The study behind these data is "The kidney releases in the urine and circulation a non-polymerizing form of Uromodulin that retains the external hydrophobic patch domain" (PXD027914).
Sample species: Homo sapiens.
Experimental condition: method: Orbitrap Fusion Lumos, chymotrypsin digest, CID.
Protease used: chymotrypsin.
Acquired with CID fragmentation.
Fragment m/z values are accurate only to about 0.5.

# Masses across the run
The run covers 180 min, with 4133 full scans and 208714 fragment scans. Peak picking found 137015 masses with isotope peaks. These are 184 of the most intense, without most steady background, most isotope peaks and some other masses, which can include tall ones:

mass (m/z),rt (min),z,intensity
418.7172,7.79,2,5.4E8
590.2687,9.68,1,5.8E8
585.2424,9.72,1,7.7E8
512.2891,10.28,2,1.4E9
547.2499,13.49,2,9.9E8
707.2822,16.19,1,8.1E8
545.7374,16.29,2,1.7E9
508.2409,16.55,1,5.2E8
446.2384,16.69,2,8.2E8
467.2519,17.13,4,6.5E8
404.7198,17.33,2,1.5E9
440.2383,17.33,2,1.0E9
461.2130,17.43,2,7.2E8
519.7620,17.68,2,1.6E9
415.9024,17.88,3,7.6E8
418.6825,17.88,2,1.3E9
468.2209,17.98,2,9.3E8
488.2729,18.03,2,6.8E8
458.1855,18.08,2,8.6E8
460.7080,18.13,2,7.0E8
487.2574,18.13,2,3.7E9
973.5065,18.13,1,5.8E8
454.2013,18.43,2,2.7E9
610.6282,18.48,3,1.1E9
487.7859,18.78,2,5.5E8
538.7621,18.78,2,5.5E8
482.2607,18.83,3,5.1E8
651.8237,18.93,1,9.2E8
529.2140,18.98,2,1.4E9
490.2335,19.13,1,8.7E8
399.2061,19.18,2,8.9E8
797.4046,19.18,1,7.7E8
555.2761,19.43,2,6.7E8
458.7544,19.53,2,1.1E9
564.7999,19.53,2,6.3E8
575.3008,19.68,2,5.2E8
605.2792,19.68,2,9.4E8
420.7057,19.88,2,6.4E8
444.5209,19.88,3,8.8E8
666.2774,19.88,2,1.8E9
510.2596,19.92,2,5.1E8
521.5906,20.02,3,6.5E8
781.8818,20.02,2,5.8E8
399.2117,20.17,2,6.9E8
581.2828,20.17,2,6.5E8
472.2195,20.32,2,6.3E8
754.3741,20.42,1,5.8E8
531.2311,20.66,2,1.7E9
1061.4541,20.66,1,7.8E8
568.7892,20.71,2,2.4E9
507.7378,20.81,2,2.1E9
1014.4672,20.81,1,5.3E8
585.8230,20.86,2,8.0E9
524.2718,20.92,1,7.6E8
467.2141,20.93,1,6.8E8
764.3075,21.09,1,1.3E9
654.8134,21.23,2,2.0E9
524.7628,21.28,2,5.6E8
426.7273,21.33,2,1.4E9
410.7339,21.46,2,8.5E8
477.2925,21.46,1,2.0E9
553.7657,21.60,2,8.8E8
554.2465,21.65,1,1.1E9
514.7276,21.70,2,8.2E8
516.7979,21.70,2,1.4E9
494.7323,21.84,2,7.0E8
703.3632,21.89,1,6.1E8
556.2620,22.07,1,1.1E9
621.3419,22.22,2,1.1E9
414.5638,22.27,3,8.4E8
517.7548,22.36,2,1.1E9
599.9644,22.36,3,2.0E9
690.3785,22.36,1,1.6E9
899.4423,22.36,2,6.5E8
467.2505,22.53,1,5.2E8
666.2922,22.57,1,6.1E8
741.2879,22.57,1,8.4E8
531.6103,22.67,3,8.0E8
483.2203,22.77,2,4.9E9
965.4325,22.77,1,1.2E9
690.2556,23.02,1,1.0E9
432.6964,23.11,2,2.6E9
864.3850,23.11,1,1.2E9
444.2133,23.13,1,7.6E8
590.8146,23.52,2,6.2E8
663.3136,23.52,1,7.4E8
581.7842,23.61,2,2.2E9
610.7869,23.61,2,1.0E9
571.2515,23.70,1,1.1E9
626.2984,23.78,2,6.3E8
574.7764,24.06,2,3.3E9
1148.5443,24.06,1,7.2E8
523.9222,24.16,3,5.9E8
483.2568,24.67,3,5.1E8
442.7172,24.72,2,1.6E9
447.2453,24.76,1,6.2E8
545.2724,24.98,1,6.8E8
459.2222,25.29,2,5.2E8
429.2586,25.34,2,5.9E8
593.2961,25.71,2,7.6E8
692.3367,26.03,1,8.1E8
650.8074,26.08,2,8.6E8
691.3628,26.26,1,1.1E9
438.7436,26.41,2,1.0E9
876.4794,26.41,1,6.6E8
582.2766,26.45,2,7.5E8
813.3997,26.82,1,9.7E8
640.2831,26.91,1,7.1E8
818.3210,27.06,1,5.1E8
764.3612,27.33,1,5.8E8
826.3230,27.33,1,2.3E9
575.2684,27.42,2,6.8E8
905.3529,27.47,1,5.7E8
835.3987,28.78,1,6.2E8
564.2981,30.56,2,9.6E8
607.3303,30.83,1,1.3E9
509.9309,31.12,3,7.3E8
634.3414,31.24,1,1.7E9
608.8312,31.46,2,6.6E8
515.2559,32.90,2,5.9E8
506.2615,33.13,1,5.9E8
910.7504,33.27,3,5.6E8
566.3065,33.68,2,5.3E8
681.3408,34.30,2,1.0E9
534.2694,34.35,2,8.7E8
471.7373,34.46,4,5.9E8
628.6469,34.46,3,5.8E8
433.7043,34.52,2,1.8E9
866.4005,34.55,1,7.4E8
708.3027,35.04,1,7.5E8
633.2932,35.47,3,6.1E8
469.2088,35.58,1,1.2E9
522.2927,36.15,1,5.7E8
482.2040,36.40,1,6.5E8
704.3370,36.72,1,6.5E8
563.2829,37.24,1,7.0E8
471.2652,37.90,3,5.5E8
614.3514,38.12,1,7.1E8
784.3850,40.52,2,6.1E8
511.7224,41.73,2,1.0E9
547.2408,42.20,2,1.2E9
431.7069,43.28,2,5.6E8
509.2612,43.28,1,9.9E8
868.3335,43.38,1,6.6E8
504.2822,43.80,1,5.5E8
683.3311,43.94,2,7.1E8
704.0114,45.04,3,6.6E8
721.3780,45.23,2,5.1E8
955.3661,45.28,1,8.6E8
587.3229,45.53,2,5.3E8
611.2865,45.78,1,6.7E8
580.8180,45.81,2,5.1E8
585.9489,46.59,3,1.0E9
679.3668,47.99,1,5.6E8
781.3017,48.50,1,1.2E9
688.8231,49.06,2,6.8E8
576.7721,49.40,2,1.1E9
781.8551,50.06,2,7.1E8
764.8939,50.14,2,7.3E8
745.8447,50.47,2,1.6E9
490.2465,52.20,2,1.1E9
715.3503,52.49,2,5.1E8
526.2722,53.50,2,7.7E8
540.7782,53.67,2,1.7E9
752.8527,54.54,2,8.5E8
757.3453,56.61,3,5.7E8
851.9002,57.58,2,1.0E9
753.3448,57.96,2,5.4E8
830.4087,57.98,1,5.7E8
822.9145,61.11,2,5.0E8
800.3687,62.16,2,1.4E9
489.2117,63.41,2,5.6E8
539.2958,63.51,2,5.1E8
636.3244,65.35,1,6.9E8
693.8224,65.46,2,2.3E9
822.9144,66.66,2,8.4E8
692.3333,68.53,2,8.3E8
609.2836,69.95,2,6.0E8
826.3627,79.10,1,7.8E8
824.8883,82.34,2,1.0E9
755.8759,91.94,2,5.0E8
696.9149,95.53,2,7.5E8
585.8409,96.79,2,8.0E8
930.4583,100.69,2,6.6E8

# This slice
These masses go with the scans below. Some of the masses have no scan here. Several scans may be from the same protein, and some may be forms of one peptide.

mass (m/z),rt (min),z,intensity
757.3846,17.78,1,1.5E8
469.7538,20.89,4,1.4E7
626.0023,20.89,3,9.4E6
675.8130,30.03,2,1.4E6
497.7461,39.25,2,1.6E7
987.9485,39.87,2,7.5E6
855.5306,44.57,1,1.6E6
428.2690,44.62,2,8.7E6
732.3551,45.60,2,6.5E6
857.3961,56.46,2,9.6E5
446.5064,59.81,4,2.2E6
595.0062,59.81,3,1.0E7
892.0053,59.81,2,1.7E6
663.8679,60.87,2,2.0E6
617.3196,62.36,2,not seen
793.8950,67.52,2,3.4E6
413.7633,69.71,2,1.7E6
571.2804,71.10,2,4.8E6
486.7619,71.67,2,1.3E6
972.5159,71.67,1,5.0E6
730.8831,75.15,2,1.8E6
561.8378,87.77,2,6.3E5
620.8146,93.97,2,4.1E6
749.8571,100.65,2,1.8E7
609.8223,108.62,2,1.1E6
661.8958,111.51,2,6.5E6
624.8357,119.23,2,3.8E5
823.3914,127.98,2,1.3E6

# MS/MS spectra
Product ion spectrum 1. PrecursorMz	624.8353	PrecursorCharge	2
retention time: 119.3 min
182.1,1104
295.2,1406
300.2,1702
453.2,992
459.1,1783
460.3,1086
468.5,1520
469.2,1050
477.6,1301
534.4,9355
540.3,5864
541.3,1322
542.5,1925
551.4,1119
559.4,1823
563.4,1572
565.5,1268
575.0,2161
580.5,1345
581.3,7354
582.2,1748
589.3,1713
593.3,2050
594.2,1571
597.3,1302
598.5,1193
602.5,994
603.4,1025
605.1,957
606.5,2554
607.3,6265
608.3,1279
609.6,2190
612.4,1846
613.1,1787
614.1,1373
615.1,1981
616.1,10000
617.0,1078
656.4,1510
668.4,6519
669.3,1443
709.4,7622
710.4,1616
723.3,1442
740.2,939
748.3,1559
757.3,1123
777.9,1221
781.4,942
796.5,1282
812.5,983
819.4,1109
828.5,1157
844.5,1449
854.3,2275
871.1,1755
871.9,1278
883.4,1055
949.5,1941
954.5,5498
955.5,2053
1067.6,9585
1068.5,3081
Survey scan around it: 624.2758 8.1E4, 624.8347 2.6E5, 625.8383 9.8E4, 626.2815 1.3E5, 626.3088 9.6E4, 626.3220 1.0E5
Top hit: IWPAIQSSALY (99%)
Source protein: Argininosuccinate synthase (ASS1, P00966)
Peak annotations: 182.1: y1; 295.2: y2; 453.2: y4; 540.3: y5; 668.4: y6; 781.4: y7; 949.5: y9; 300.2: b2; 581.3: b5; 709.4: b6; 796.5: b7; 883.4: b8; 954.5: b9; 1067.6: b10; 563.4: b5-H2O; 616.1: p-H2O++; 541.3: y5 isotope; 582.2: b5 isotope; 669.3: y6 isotope; 710.4: b6 isotope; 955.5: b9 isotope; 1068.5: b10 isotope

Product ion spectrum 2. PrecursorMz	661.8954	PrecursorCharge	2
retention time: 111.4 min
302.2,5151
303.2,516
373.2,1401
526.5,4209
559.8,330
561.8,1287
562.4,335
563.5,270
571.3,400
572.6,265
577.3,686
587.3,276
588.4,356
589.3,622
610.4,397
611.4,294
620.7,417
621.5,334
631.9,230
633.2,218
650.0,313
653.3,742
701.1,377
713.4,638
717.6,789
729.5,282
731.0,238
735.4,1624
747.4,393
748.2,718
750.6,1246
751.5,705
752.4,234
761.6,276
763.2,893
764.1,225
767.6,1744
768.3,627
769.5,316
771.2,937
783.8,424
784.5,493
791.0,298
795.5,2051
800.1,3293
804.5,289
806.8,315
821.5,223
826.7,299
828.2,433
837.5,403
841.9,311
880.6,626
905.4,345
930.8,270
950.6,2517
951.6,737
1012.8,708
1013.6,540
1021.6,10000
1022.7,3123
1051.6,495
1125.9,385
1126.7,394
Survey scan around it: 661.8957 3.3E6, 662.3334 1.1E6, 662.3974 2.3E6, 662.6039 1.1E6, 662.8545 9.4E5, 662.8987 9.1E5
Top hit: SLAPQIKVIAPW (99%)
Source protein: Argininosuccinate synthase (ASS1, P00966)
Peak annotations: 302.2: y2; 373.2: y3; 713.4: y6; 1051.6: y9; 526.5: y9++; 561.8: y10++; 610.4: b6; 837.5: b8; 950.6: b9; 1021.6: b10; 951.6: b9 isotope; 1022.7: b10 isotope

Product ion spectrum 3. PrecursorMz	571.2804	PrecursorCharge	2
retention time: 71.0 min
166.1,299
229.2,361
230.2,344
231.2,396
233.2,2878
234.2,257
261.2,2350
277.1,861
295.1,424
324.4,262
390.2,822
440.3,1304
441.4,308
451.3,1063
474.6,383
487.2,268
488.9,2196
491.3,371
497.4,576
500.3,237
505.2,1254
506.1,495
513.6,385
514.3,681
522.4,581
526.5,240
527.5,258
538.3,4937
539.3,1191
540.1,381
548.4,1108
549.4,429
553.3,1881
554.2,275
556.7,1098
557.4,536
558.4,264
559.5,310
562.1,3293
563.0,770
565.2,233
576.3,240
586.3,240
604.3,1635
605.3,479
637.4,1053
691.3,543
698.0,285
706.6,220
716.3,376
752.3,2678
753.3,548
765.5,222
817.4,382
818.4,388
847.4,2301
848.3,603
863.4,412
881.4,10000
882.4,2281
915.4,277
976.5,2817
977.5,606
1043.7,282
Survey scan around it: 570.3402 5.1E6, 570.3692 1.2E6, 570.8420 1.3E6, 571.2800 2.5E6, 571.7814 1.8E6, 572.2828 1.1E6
Top hit: FIEDVSREF (99%)
Source protein: Argininosuccinate synthase (ASS1, P00966)
Peak annotations: 166.1: y1; 295.1: y2; 451.3: y3; 538.3: y4; 637.4: y5; 752.3: y6; 881.4: y7; 261.2: b2; 390.2: b3; 505.2: b4; 604.3: b5; 691.3: b6; 847.4: b7; 976.5: b8; 277.1: y2-H2O; 863.4: y7-H2O; 487.2: b4-H2O; 586.3: b5-H2O; 233.2: a2; 576.3: a5; 488.9: b8++ or y8-H2O++; 562.1: p-H2O++; 506.1: b4 isotope; 539.3: y4 isotope; 605.3: b5 isotope; 753.3: y6 isotope; 848.3: b7 isotope; 882.4: y7 isotope

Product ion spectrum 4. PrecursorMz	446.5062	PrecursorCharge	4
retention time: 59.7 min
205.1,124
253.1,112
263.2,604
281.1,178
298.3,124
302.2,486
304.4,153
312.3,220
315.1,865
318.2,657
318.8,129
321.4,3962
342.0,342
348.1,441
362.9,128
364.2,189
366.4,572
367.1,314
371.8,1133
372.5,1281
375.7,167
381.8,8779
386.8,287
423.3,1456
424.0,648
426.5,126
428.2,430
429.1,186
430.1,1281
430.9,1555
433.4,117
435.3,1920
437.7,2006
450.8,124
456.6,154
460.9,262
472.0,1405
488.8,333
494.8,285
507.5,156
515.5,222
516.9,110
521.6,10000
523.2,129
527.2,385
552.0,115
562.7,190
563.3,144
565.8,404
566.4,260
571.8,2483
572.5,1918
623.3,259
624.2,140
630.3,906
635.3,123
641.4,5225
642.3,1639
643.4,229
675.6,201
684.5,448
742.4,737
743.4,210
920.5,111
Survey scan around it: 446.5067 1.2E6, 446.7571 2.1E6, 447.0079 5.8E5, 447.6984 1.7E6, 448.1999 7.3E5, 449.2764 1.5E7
Top hit: AKQHGIPIPVTPKNPW (99%)
Source protein: Argininosuccinate synthase (ASS1, P00966)
Peak annotations: 302.2: y2; 641.4: y5; 321.4: y5++; 742.4: y6; 371.8: y6++; 318.2: b6++; 423.3: b8++; 472.0: b9++; 315.1: b9+++; 521.6: b10++; 571.8: b11++; 381.8: b11+++; 684.5: b13++; 642.3: y5 isotope; 743.4: y6 isotope

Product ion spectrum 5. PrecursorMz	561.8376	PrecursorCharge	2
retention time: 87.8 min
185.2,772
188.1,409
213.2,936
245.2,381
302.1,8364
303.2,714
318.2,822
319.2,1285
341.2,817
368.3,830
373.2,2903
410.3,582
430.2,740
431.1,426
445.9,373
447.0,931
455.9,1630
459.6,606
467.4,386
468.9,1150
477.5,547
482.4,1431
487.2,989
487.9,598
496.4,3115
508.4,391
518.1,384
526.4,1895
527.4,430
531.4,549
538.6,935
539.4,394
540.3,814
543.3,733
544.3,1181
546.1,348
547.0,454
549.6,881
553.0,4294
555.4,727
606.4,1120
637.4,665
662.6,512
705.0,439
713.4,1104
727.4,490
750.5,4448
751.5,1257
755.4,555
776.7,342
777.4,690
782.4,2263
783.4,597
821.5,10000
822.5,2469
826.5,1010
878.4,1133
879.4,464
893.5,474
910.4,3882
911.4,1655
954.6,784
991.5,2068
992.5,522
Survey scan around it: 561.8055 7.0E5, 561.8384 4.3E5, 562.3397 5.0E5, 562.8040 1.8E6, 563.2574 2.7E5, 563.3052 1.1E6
Relative to scan 2, this peptide measures about 200.12 Da lighter. The peaks in common include scan 2's y2, y3, y6 and y9++. Moved by the same mass: that scan's b6 to 410.3 (b4 here), b8 to 637.4 (b6 here), b9 to 750.5 (b7 here), b10 to 821.5 (b8 here).
Top hit: APQIKVIAPW (99%)
Source protein: Argininosuccinate synthase (ASS1, P00966)
Peak annotations: 302.1: y2; 373.2: y3; 713.4: y6; 826.5: y7; 954.6: y8; 526.4: y9++; 410.3: b4; 637.4: b6; 319.2: b6++; 750.5: b7; 821.5: b8; 188.1: y1-NH3; 553.0: p-H2O++; 751.5: b7 isotope; 822.5: b8 isotope

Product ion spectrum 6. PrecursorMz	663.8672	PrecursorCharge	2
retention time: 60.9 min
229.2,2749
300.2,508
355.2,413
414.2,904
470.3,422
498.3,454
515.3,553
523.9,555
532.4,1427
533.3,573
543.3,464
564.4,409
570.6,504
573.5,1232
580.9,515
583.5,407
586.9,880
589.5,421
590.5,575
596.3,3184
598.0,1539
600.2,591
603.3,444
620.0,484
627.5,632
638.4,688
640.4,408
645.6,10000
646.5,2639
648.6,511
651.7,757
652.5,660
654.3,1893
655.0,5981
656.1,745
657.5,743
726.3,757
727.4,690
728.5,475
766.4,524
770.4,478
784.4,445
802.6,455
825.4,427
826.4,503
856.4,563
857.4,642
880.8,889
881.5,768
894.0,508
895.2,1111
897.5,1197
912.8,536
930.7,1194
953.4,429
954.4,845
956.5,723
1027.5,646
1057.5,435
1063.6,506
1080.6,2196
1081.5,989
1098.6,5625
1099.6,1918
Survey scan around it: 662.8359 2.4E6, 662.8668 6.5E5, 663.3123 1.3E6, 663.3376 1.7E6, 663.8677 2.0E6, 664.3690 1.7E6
Top hit: ELKVSVQNEAPL (99%)
Source protein: Cadherin-15 (CDH15, P55291)
Peak annotations: 229.2: y2; 300.2: y3; 543.3: y5; 770.4: y7; 857.4: y8; 956.5: y9; 470.3: b4; 784.4: b7; 1027.5: b9; 1098.6: b10; 654.3: y6-NH3; 638.4: b6-H2O; 766.4: b7-H2O; 1080.6: b10-H2O; 655.0: p-H2O++; 1099.6: b10 isotope

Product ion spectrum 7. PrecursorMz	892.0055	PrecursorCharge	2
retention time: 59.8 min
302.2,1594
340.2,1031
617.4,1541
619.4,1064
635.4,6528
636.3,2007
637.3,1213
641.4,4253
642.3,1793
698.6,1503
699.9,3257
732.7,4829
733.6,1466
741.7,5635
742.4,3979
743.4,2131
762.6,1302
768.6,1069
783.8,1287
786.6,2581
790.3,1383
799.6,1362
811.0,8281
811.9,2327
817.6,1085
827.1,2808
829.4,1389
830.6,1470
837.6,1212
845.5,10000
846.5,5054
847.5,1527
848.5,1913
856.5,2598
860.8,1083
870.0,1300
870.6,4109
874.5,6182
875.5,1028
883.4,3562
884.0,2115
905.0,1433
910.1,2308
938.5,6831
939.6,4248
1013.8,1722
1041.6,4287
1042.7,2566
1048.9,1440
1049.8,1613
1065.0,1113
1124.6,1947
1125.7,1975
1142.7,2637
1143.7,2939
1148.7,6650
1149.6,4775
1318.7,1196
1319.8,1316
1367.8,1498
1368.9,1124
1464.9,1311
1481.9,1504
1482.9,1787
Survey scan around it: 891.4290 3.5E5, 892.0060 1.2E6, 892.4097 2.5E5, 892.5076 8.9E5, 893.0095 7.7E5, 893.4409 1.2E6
The same neutral mass as scan 4, in a different charge state and at about the same time. Shared peaks include scan 4's y2, y5 and y6.
Top hit: AKQHGIPIPVTPKNPW (99%)
Source protein: Argininosuccinate synthase (ASS1, P00966)
Peak annotations: 302.2: y2; 641.4: y5; 742.4: y6; 938.5: y8; 1148.7: y10; 1318.7: y12; 856.5: y15++; 635.4: b6; 845.5: b8; 1041.6: b10; 1142.7: b11; 1367.8: b13; 1481.9: b14; 741.7: b14++; 617.4: b6-H2O; 1124.6: b11-H2O; 1125.7: b11-NH3; 1464.9: b14-NH3; 817.6: a8; 883.4: p-H2O++; 636.3: b6 isotope; 642.3: y5 isotope; 743.4: y6 isotope; 846.5: b8 isotope; 939.6: y8 isotope; 1042.7: b10 isotope; 1149.6: y10 isotope; 1368.9: b13 isotope

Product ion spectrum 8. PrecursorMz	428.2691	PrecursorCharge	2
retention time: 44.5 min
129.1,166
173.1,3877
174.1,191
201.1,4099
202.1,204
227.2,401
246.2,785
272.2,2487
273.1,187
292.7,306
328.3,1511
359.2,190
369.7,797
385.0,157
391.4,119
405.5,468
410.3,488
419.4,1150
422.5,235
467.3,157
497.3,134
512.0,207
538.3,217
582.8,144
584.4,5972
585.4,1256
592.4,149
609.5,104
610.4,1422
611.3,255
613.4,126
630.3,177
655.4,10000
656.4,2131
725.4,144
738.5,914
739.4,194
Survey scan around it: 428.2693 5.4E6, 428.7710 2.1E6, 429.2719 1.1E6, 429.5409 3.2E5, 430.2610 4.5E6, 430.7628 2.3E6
Relative to scan 2, this peptide measures about 467.25 Da lighter. The peaks in common include that scan's b6. Moved by the same mass, divided by the ion's charge: that scan's y6 to 246.2 (y2 here), y9 to 584.4 (y5 here), y9++ to 292.7 (y5++ here), y10++ to 328.3 (y6++ here).
Top hit: SLAPQIKV (99%)
Source protein: Argininosuccinate synthase (ASS1, P00966)
Peak annotations: 246.2: y2; 359.2: y3; 584.4: y5; 292.7: y5++; 655.4: y6; 328.3: y6++; 201.1: b2; 272.2: b3; 497.3: b5; 610.4: b6; 738.5: b7; 369.7: b7++; 173.1: a2; 419.4: p-H2O++; 585.4: y5 isotope; 611.3: b6 isotope; 656.4: y6 isotope; 739.4: b7 isotope

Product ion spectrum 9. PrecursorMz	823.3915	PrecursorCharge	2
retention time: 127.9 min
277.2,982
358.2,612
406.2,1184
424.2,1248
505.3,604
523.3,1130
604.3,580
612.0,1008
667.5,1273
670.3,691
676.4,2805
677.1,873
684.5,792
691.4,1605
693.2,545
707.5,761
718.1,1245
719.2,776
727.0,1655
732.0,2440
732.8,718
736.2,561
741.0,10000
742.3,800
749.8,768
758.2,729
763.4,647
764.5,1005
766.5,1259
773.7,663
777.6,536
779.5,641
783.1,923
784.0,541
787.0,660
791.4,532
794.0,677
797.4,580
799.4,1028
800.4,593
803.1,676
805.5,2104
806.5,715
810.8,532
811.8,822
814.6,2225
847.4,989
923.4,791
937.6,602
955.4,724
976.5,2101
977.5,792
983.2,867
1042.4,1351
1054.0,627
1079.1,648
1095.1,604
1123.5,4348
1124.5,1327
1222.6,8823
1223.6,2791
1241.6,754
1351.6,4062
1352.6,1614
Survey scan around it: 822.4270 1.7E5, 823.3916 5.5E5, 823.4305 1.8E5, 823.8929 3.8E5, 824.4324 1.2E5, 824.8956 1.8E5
Relative to scan 3, the neutral mass is about 504.22 Da heavier. Shared peaks include scan 3's b5, b6, b7 and b8. Moved by the same mass: scan 3's y1 to 670.3 (y5 here), y2 to 799.4 (y6 here), y3 to 955.4 (y7 here), y4 to 1042.4 (y8 here).
Top hit: FIEDVSREFVEEF (99%)
Source protein: Argininosuccinate synthase (ASS1, P00966)
Peak annotations: 424.2: y3; 523.3: y4; 670.3: y5; 799.4: y6; 955.4: y7; 1042.4: y8; 693.2: y11++; 749.8: y12++; 604.3: b5; 691.4: b6; 847.4: b7; 976.5: b8; 1123.5: b9; 1222.6: b10; 612.0: b10++; 1351.6: b11; 676.4: b11++; 277.2: y2-H2O; 406.2: y3-H2O; 937.6: y7-H2O; 741.0: b12++ or y12-H2O++; 814.6: p-H2O++; 800.4: y6 isotope; 977.5: b8 isotope; 1223.6: b10 isotope; 1352.6: b11 isotope

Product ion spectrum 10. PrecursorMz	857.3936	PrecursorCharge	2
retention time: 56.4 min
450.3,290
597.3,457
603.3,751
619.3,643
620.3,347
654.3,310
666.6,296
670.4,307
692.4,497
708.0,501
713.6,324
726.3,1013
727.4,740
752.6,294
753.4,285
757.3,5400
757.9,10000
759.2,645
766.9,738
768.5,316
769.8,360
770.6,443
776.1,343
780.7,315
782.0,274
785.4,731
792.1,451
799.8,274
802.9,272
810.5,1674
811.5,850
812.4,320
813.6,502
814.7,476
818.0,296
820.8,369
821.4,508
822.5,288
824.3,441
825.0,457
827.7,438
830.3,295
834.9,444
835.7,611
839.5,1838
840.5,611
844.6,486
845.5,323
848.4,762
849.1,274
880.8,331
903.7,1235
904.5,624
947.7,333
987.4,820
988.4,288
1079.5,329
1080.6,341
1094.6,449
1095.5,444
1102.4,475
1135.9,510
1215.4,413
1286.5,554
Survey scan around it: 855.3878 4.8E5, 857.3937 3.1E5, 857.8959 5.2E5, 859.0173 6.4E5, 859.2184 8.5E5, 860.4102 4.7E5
Top hit: SIVKALDYESC(cam)EHY (99%)
Source protein: Cadherin-15 (CDH15, P55291)
Peak annotations: 824.3: y6; 987.4: y7; 1102.4: y8; 1215.4: y9; 1286.5: y10; 757.3: y12++; 988.4: y7 isotope

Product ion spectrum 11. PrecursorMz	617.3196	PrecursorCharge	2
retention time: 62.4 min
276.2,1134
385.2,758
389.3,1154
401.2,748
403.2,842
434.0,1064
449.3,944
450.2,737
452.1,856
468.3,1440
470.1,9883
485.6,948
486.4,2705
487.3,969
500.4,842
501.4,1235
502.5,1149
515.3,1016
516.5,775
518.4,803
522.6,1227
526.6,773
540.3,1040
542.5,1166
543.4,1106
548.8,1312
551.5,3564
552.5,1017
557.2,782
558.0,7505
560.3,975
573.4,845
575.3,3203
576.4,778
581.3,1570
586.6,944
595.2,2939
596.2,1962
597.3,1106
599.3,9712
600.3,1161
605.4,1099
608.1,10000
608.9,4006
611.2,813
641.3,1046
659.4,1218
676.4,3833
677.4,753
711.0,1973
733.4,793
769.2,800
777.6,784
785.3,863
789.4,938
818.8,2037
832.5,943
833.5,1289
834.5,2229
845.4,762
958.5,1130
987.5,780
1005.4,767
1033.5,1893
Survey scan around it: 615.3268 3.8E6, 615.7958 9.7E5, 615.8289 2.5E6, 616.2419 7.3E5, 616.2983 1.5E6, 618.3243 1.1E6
Top hit: SIDELTGEIRT (99%)
Source protein: Cadherin-15 (CDH15, P55291)
Peak annotations: 276.2: y2; 389.3: y3; 518.4: y4; 575.3: y5; 676.4: y6; 789.4: y7; 1033.5: y9; 659.4: b6; 845.4: b8; 958.5: b9; 558.0: b10++; 557.2: y5-H2O; 540.3: b5-H2O; 641.3: b6-H2O; 608.1: p-H2O++; 576.4: y5 isotope; 677.4: y6 isotope

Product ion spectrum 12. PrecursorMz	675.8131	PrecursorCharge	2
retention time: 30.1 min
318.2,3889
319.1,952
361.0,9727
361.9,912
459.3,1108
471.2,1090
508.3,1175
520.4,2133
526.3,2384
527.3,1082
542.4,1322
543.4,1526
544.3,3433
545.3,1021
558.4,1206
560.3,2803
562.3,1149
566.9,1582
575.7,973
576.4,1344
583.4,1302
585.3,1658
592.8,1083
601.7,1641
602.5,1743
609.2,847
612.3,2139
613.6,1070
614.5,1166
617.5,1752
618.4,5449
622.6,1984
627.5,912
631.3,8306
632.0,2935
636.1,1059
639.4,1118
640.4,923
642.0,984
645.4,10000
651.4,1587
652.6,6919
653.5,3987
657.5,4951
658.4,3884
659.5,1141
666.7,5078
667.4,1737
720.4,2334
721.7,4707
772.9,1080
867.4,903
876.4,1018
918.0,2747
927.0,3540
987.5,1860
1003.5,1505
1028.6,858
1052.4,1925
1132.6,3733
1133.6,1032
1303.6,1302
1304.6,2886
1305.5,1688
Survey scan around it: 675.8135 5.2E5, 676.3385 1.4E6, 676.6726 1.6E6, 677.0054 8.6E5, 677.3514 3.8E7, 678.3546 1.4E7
Top hit: ANIGQKEDFEEA (99%)
Source protein: Argininosuccinate synthase (ASS1, P00966)
Peak annotations: 867.4: y7; 1052.4: y9; 583.4: y10++; 612.3: b6; 1003.5: b9; 1132.6: b10; 631.3: b11++ or y11-H2O++; 666.7: p-H2O++; 1133.6: b10 isotope

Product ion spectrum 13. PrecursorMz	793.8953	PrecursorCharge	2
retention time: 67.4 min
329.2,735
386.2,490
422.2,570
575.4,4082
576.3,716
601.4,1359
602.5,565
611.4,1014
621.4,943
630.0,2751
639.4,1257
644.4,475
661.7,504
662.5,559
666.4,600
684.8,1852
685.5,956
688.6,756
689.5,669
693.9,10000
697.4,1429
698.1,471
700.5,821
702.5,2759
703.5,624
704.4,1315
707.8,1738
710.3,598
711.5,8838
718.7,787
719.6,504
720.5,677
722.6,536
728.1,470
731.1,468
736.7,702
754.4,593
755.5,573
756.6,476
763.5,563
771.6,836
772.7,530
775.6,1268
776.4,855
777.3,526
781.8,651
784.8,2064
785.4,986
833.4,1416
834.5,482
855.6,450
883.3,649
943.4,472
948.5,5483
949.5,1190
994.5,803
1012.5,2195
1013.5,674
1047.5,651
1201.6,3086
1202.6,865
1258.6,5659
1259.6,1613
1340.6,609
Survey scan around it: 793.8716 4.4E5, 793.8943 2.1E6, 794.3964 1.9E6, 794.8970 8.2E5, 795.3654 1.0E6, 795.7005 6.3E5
Top hit: SIQGPGVDEEPRGVF (99%)
Source protein: Cadherin-15 (CDH15, P55291)
Peak annotations: 575.4: y5; 704.4: y6; 833.4: y7; 948.5: y8; 1047.5: y9; 1201.6: y11; 601.4: y11++; 1258.6: y12; 630.0: y12++; 693.9: y13++; 329.2: b3; 386.2: b4; 639.4: b7; 754.4: b8; 883.3: b9; 1012.5: b10; 711.5: b14++; 684.8: y13-H2O++; 621.4: b7-H2O; 994.5: b10-H2O; 611.4: a7; 784.8: p-H2O++; 576.3: y5 isotope; 834.5: y7 isotope; 949.5: y8 isotope; 1013.5: b10 isotope; 1202.6: y11 isotope; 1259.6: y12 isotope

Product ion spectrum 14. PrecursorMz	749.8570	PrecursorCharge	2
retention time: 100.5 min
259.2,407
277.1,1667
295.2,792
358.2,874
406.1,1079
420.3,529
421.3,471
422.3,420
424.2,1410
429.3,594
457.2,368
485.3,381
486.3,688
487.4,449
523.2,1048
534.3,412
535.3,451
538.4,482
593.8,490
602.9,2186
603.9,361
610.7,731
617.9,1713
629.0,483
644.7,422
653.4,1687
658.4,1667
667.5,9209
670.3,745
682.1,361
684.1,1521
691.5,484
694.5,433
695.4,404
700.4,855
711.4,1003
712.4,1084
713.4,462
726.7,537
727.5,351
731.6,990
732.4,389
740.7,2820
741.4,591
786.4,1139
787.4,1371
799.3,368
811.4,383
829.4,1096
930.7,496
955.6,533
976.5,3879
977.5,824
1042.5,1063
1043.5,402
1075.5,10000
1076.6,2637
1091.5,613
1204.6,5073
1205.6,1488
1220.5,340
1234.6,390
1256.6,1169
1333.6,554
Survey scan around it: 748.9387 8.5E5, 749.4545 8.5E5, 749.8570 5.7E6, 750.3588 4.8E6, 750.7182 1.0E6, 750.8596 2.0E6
Against scan 9, the neutral mass is about 147.07 Da lighter. Shared peaks include that scan's y3, y4, y5, y6, y7 and y8. Moved by the same mass: that scan's b5 to 457.2 (b4 here), b7 to 700.4 (b6 here), b8 to 829.4 (b7 here), b9 to 976.5 (b8 here), b10 to 1075.5 (b9 here).
Top hit: IEDVSREFVEEF (99%)
Source protein: Argininosuccinate synthase (ASS1, P00966)
Peak annotations: 295.2: y2; 424.2: y3; 523.2: y4; 670.3: y5; 799.3: y6; 955.6: y7; 1042.5: y8; 1256.6: y10; 629.0: y10++; 358.2: b3; 457.2: b4; 700.4: b6; 829.4: b7; 976.5: b8; 1075.5: b9; 1204.6: b10; 602.9: b10++; 1333.6: b11; 667.5: b11++; 277.1: y2-H2O; 406.1: y3-H2O; 811.4: b7-H2O; 429.3: a4; 740.7: p-H2O++; 977.5: b8 isotope; 1043.5: y8 isotope; 1076.6: b9 isotope; 1205.6: b10 isotope

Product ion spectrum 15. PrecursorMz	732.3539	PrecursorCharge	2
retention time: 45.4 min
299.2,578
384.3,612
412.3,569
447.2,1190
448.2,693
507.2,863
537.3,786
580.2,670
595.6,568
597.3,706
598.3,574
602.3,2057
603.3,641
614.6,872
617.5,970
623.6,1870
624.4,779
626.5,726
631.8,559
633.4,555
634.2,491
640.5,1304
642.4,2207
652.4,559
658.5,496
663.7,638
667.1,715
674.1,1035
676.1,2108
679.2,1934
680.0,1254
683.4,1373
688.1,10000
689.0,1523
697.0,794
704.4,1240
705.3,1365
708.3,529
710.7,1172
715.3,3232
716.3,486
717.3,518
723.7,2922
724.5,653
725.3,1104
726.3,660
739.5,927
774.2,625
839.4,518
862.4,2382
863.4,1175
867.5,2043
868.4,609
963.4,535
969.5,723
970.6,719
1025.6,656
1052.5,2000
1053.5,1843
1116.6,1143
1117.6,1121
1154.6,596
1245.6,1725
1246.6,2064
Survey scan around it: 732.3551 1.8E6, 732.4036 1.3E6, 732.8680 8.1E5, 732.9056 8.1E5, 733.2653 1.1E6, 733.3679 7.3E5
Against scan 12, this peptide measures about 113.08 Da heavier. Shared peaks include scan 12's y7 and y9. Moved by the same mass: scan 12's b6 to 725.3 (b7 here), b9 to 1116.6 (b10 here), b10 to 1245.6 (b11 here).
Top hit: LANIGQKEDFEEA (99%)
Source protein: Argininosuccinate synthase (ASS1, P00966)
Peak annotations: 739.5: y6; 867.5: y7; 1052.5: y9; 640.5: y11++; 676.1: y12++; 299.2: b3; 412.3: b4; 597.3: b6; 725.3: b7; 969.5: b9; 1116.6: b10; 1245.6: b11; 623.6: b11++; 688.1: b12++; 580.2: b6-NH3; 708.3: b7-NH3; 384.3: a4; 723.7: p-H2O++; 726.3: b7 isotope; 868.4: y7 isotope

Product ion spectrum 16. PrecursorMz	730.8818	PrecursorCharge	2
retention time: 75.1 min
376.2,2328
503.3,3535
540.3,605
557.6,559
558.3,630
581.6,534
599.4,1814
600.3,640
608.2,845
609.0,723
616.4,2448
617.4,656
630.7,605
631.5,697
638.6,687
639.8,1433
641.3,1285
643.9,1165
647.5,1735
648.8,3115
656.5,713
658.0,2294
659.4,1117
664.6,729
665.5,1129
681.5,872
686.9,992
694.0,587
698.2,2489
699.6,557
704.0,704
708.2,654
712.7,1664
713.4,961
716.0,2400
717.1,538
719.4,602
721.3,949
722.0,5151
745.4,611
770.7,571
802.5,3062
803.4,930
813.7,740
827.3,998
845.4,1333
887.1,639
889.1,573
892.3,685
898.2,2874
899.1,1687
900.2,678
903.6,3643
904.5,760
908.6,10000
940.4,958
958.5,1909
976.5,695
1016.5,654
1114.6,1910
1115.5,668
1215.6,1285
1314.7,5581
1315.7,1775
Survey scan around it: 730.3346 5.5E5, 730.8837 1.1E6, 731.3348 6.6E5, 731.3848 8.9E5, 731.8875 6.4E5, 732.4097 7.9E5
Relative to scan 11, the neutral mass is about 227.12 Da heavier. Shared peaks include that scan's b6, b8 and b9. Shifted by that mass: scan 11's y2 to 503.3 (y4 here), y3 to 616.4 (y5 here), y4 to 745.4 (y6 here), y5 to 802.5 (y7 here), y6 to 903.6 (y8 here).
Top hit: SIDELTGEIRTVQ (99%)
Source protein: Cadherin-15 (CDH15, P55291)
Peak annotations: 503.3: y4; 616.4: y5; 745.4: y6; 802.5: y7; 903.6: y8; 1016.5: y9; 558.3: b5; 659.4: b6; 845.4: b8; 958.5: b9; 1114.6: b10; 1215.6: b11; 1314.7: b12; 658.0: b12++; 540.3: b5-H2O; 641.3: b6-H2O; 827.3: b8-H2O; 940.4: b9-H2O; 599.4: y5-NH3 or b11-H2O++; 722.0: p-H2O++; 617.4: y5 isotope; 803.4: y7 isotope; 904.5: y8 isotope; 1115.5: b10 isotope; 1315.7: b12 isotope

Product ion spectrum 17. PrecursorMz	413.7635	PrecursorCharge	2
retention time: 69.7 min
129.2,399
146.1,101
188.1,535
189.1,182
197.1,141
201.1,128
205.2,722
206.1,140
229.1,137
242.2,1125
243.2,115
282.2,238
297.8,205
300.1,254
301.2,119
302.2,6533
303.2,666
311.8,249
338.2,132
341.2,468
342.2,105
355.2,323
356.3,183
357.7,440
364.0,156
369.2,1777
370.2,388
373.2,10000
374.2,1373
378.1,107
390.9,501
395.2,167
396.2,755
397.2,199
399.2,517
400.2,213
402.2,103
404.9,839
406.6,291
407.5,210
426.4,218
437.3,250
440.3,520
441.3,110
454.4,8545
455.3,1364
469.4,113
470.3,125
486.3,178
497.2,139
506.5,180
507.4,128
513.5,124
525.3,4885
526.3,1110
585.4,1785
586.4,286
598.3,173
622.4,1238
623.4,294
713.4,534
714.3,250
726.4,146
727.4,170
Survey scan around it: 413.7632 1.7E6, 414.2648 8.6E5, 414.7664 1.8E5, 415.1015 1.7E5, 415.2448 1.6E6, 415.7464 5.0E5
Against scan 5, the neutral mass is about 296.15 Da lighter. Shared peaks include that scan's y2, y3 and y6. Shifted by that mass: that scan's b6 to 341.2 (b3 here), b7 to 454.4 (b4 here), b8 to 525.3 (b5 here).
Top hit: IKVIAPW (99%)
Source protein: Argininosuccinate synthase (ASS1, P00966)
Peak annotations: 205.2: y1; 302.2: y2; 373.2: y3; 585.4: y5; 713.4: y6; 242.2: b2; 341.2: b3; 454.4: b4; 525.3: b5; 622.4: b6; 188.1: y1-NH3; 355.2: y3-H2O; 437.3: b4-NH3; 426.4: a4; 404.9: p-H2O++; 374.2: y3 isotope; 455.3: b4 isotope; 526.3: b5 isotope; 586.4: y5 isotope; 623.4: b6 isotope; 714.3: y6 isotope

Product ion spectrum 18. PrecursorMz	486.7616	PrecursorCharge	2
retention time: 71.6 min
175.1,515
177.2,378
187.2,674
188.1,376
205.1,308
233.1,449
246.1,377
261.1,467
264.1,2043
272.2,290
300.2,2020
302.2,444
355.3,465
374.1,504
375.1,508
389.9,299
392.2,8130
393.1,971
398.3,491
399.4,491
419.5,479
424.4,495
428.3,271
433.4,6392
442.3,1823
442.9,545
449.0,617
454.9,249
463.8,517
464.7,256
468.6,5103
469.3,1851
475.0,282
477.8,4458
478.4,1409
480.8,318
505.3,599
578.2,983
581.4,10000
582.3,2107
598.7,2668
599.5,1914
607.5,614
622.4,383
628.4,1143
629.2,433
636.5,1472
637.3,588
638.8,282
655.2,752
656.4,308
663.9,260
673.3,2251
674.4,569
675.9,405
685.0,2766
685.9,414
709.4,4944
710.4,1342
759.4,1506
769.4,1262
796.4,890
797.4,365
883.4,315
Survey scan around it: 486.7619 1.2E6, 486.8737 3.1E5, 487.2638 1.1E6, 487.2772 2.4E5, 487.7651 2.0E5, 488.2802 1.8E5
Compared with scan 1, the neutral mass is about 276.15 Da lighter. Shared peaks include scan 1's b2, b5, b6, b7 and b8. Moved by the same mass: scan 1's y4 to 177.2 (y2 here), y5 to 264.1 (y3 here), y6 to 392.2 (y4 here), y7 to 505.3 (y5 here), y9 to 673.3 (y7 here).
Top hit: IWPAIQSSA (99%)
Source protein: Argininosuccinate synthase (ASS1, P00966)
Peak annotations: 177.2: y2; 264.1: y3; 392.2: y4; 505.3: y5; 673.3: y7; 300.2: b2; 581.4: b5; 709.4: b6; 796.4: b7; 883.4: b8; 246.1: y3-H2O; 374.1: y4-H2O; 272.2: a2; 477.8: p-H2O++; 393.1: y4 isotope; 582.3: b5 isotope; 674.4: y7 isotope; 710.4: b6 isotope; 797.4: b7 isotope

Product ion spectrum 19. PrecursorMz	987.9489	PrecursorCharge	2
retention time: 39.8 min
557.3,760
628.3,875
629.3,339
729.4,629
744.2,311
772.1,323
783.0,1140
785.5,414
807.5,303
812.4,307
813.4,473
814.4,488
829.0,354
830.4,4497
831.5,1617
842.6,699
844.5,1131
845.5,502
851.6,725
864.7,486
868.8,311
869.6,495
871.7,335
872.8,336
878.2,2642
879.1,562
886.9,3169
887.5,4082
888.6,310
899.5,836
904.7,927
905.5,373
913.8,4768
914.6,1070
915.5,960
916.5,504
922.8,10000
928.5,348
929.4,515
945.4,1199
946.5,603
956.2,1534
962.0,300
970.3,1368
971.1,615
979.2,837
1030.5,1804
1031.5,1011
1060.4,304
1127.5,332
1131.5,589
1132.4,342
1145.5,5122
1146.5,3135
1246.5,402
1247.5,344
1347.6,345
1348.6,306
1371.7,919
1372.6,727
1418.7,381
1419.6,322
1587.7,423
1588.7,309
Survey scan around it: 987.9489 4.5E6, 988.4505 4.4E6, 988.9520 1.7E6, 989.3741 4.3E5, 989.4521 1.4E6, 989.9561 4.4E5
Top hit: VTRAEATDADDPETDNAAL (99%)
Source protein: Cadherin-15 (CDH15, P55291)
Peak annotations: 830.4: y8; 945.4: y9; 1060.4: y10; 1131.5: y11; 1246.5: y12; 1347.6: y13; 1418.7: y14; 557.3: b5; 628.3: b6; 729.4: b7; 844.5: b8; 915.5: b9; 1030.5: b10; 1145.5: b11; 1371.7: b13; 1587.7: b15; 886.9: b17++; 922.8: b18++; 812.4: y8-H2O; 813.4: y8-NH3; 928.5: y9-NH3; 1127.5: b11-H2O; 979.2: p-H2O++; 629.3: b6 isotope; 831.5: y8 isotope; 845.5: b8 isotope; 916.5: b9 isotope; 946.5: y9 isotope; 1031.5: b10 isotope; 1132.4: y11 isotope; 1146.5: b11 isotope; 1247.5: y12 isotope; 1348.6: y13 isotope; 1372.6: b13 isotope; 1419.6: y14 isotope; 1588.7: b15 isotope

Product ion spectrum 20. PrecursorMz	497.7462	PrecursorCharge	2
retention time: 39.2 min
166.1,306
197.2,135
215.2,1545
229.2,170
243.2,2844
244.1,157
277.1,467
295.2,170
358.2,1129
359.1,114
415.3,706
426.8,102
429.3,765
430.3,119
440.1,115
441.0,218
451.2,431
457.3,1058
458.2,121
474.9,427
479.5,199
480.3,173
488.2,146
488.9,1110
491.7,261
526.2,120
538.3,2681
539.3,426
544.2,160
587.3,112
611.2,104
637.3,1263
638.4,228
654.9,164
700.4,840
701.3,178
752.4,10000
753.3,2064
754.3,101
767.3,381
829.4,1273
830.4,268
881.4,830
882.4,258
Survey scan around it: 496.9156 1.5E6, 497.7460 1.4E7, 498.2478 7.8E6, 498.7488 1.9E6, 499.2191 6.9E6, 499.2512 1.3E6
Relative to scan 3, this peptide measures about 147.07 Da lighter. Recurring here: scan 3's y1, y3, y4, y5, y6 and y7. Shifted by that mass: scan 3's b3 to 243.2 (b2 here), b4 to 358.2 (b3 here), b5 to 457.3 (b4 here), b6 to 544.2 (b5 here), b7 to 700.4 (b6 here).
Top hit: IEDVSREF (99%)
Source protein: Argininosuccinate synthase (ASS1, P00966)
Peak annotations: 166.1: y1; 451.2: y3; 538.3: y4; 637.3: y5; 752.4: y6; 881.4: y7; 243.2: b2; 358.2: b3; 457.3: b4; 544.2: b5; 700.4: b6; 829.4: b7; 415.3: b7++; 277.1: y2-H2O; 215.2: a2; 429.3: a4; 488.9: p-H2O++; 359.1: b3 isotope; 458.2: b4 isotope; 539.3: y4 isotope; 638.4: y5 isotope; 701.3: b6 isotope; 753.3: y6 isotope; 830.4: b7 isotope; 882.4: y7 isotope

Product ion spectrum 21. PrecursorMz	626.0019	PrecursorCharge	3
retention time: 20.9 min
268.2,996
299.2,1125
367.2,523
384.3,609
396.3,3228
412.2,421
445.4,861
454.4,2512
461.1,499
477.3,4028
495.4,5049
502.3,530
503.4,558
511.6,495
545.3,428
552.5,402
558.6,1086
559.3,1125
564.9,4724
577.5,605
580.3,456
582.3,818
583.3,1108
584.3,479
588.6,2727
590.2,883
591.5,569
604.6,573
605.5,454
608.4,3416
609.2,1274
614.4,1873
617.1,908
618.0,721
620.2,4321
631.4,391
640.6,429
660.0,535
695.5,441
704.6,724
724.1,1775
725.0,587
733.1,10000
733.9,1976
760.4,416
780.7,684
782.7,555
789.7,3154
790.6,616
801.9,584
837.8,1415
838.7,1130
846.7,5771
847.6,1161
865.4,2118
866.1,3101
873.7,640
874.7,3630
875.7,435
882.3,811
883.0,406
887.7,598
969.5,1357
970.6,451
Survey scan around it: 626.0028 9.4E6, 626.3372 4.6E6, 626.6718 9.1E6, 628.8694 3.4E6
Compared with scan 15, this peptide measures about 412.29 Da heavier. Shared peaks include scan 15's b3, b4 and b9. Moved by the same mass, divided by the ion's charge: scan 15's y11++ to 846.7 (y14++ here), y12++ to 882.3 (y15++ here).
Top hit: LANIGQKEDFEEARKK (99%)
Source protein: Argininosuccinate synthase (ASS1, P00966)
Peak annotations: 502.3: y4; 631.4: y5; 760.4: y6; 454.4: y7++; 640.6: y10++; 704.6: y11++; 733.1: y12++; 789.7: y13++; 846.7: y14++; 564.9: y14+++; 882.3: y15++; 588.6: y15+++; 299.2: b3; 412.2: b4; 969.5: b9; 865.4: b15++; 580.3: b6-NH3; 558.6: b10++ or y14-H2O+++; 614.4: y5-NH3 or b11-H2O++; 620.2: p-H2O+++; 970.6: b9 isotope

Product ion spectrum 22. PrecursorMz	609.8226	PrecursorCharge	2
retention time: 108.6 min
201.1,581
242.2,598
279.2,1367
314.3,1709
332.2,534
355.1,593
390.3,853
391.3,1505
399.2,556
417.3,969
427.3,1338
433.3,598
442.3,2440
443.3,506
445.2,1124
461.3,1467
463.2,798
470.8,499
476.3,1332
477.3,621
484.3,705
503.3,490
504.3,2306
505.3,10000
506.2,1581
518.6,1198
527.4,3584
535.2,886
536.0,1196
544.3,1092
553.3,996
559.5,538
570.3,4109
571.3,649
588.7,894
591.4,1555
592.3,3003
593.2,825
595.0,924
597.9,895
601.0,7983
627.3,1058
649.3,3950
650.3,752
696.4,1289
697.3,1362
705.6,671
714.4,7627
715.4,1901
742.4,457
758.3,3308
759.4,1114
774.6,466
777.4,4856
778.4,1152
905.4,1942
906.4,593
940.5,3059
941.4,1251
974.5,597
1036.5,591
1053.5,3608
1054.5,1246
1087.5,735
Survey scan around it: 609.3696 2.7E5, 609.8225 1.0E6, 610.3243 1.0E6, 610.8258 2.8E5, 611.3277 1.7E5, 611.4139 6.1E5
Top hit: SILQQGSPELF (99%)
Source protein: Cadherin-15 (CDH15, P55291)
Peak annotations: 279.2: y2; 505.3: y4; 592.3: y5; 649.3: y6; 777.4: y7; 905.4: y8; 201.1: b2; 314.3: b3; 442.3: b4; 570.3: b5; 627.3: b6; 714.4: b7; 940.5: b9; 1053.5: b10; 390.3: y3-H2O; 553.3: b5-NH3; 696.4: b7-H2O; 697.3: b7-NH3; 1036.5: b10-NH3; 601.0: p-H2O++; 443.3: b4 isotope; 506.2: y4 isotope; 571.3: b5 isotope; 593.2: y5 isotope; 650.3: y6 isotope; 715.4: b7 isotope; 778.4: y7 isotope; 906.4: y8 isotope; 941.4: b9 isotope; 1054.5: b10 isotope

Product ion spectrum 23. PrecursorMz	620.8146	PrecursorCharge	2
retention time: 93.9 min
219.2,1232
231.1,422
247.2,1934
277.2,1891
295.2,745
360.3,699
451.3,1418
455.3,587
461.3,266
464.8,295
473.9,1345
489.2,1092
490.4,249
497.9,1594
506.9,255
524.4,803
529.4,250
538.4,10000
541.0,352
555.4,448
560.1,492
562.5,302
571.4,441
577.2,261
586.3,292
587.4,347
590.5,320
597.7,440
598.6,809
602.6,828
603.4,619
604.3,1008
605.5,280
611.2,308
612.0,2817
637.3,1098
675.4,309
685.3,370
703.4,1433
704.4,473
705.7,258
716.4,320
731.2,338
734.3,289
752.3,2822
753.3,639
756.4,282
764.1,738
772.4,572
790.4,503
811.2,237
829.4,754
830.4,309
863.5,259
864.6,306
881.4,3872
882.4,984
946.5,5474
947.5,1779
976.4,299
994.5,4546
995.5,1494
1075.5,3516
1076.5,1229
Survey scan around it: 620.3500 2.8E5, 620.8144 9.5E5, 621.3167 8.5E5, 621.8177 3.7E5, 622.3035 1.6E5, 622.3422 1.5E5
Compared with scan 3, this peptide measures about 99.07 Da heavier. The peaks in common include that scan's y2, y3, y5, y6 and y7. Moved by the same mass: that scan's b2 to 360.3 (b3 here), b3 to 489.2 (b4 here), b4 to 604.3 (b5 here), b5 to 703.4 (b6 here), b6 to 790.4 (b7 here).
Top hit: VFIEDVSREF (99%)
Source protein: Argininosuccinate synthase (ASS1, P00966)
Peak annotations: 295.2: y2; 451.3: y3; 637.3: y5; 752.3: y6; 881.4: y7; 994.5: y8; 497.9: y8++; 571.4: y9++; 247.2: b2; 360.3: b3; 489.2: b4; 604.3: b5; 703.4: b6; 790.4: b7; 946.5: b8; 473.9: b8++; 1075.5: b9; 277.2: y2-H2O; 734.3: y6-H2O; 976.4: y8-H2O; 586.3: b5-H2O; 685.3: b6-H2O; 772.4: b7-H2O; 219.2: a2; 461.3: a4; 675.4: a6; 538.4: y4 or b9++; 612.0: p-H2O++; 490.4: b4 isotope; 605.5: b5 isotope; 704.4: b6 isotope; 753.3: y6 isotope; 882.4: y7 isotope; 947.5: b8 isotope; 995.5: y8 isotope; 1076.5: b9 isotope

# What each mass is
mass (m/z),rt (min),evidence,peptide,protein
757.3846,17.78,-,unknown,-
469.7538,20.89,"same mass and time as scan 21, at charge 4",LANIGQKEDFEEARKK,ASS1
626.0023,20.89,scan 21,LANIGQKEDFEEARKK,ASS1
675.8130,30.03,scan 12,ANIGQKEDFEEA,ASS1
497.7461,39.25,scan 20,IEDVSREF,ASS1
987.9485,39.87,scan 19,VTRAEATDADDPETDNAAL,CDH15
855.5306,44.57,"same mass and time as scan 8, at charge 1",SLAPQIKV,ASS1
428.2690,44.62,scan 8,SLAPQIKV,ASS1
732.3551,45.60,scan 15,LANIGQKEDFEEA,ASS1
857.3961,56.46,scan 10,SIVKALDYESC(cam)EHY,CDH15
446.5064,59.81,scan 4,AKQHGIPIPVTPKNPW,ASS1
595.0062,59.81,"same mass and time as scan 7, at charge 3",AKQHGIPIPVTPKNPW,ASS1
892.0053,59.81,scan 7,AKQHGIPIPVTPKNPW,ASS1
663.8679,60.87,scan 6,ELKVSVQNEAPL,CDH15
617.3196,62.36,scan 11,SIDELTGEIRT,CDH15
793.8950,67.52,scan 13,SIQGPGVDEEPRGVF,CDH15
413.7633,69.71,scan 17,IKVIAPW,ASS1
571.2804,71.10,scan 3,FIEDVSREF,ASS1
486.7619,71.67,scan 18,IWPAIQSSA,ASS1
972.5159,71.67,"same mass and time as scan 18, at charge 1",IWPAIQSSA,ASS1
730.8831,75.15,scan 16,SIDELTGEIRTVQ,CDH15
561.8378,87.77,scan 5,APQIKVIAPW,ASS1
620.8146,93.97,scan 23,VFIEDVSREF,ASS1
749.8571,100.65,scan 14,IEDVSREFVEEF,ASS1
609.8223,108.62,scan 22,SILQQGSPELF,CDH15
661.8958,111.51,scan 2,SLAPQIKVIAPW,ASS1
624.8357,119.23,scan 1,IWPAIQSSALY,ASS1
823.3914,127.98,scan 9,FIEDVSREFVEEF,ASS1

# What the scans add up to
- Scans 1, 2, 3, 4, 5, 7, 8, 9, 12, 14, 15, 17, 18, 20, 21 and 23: 15 peptides of Argininosuccinate synthase (ASS1, P00966). These scans cover residues 35-50, 59-83, 134-145 and 164-179 of its 412 residues.
- Scans 6, 10, 11, 13, 16, 19 and 22: 7 peptides of Cadherin-15 (CDH15, P55291). These scans cover residues 81-95, 171-189, 192-215 and 323-348 of its 814 residues.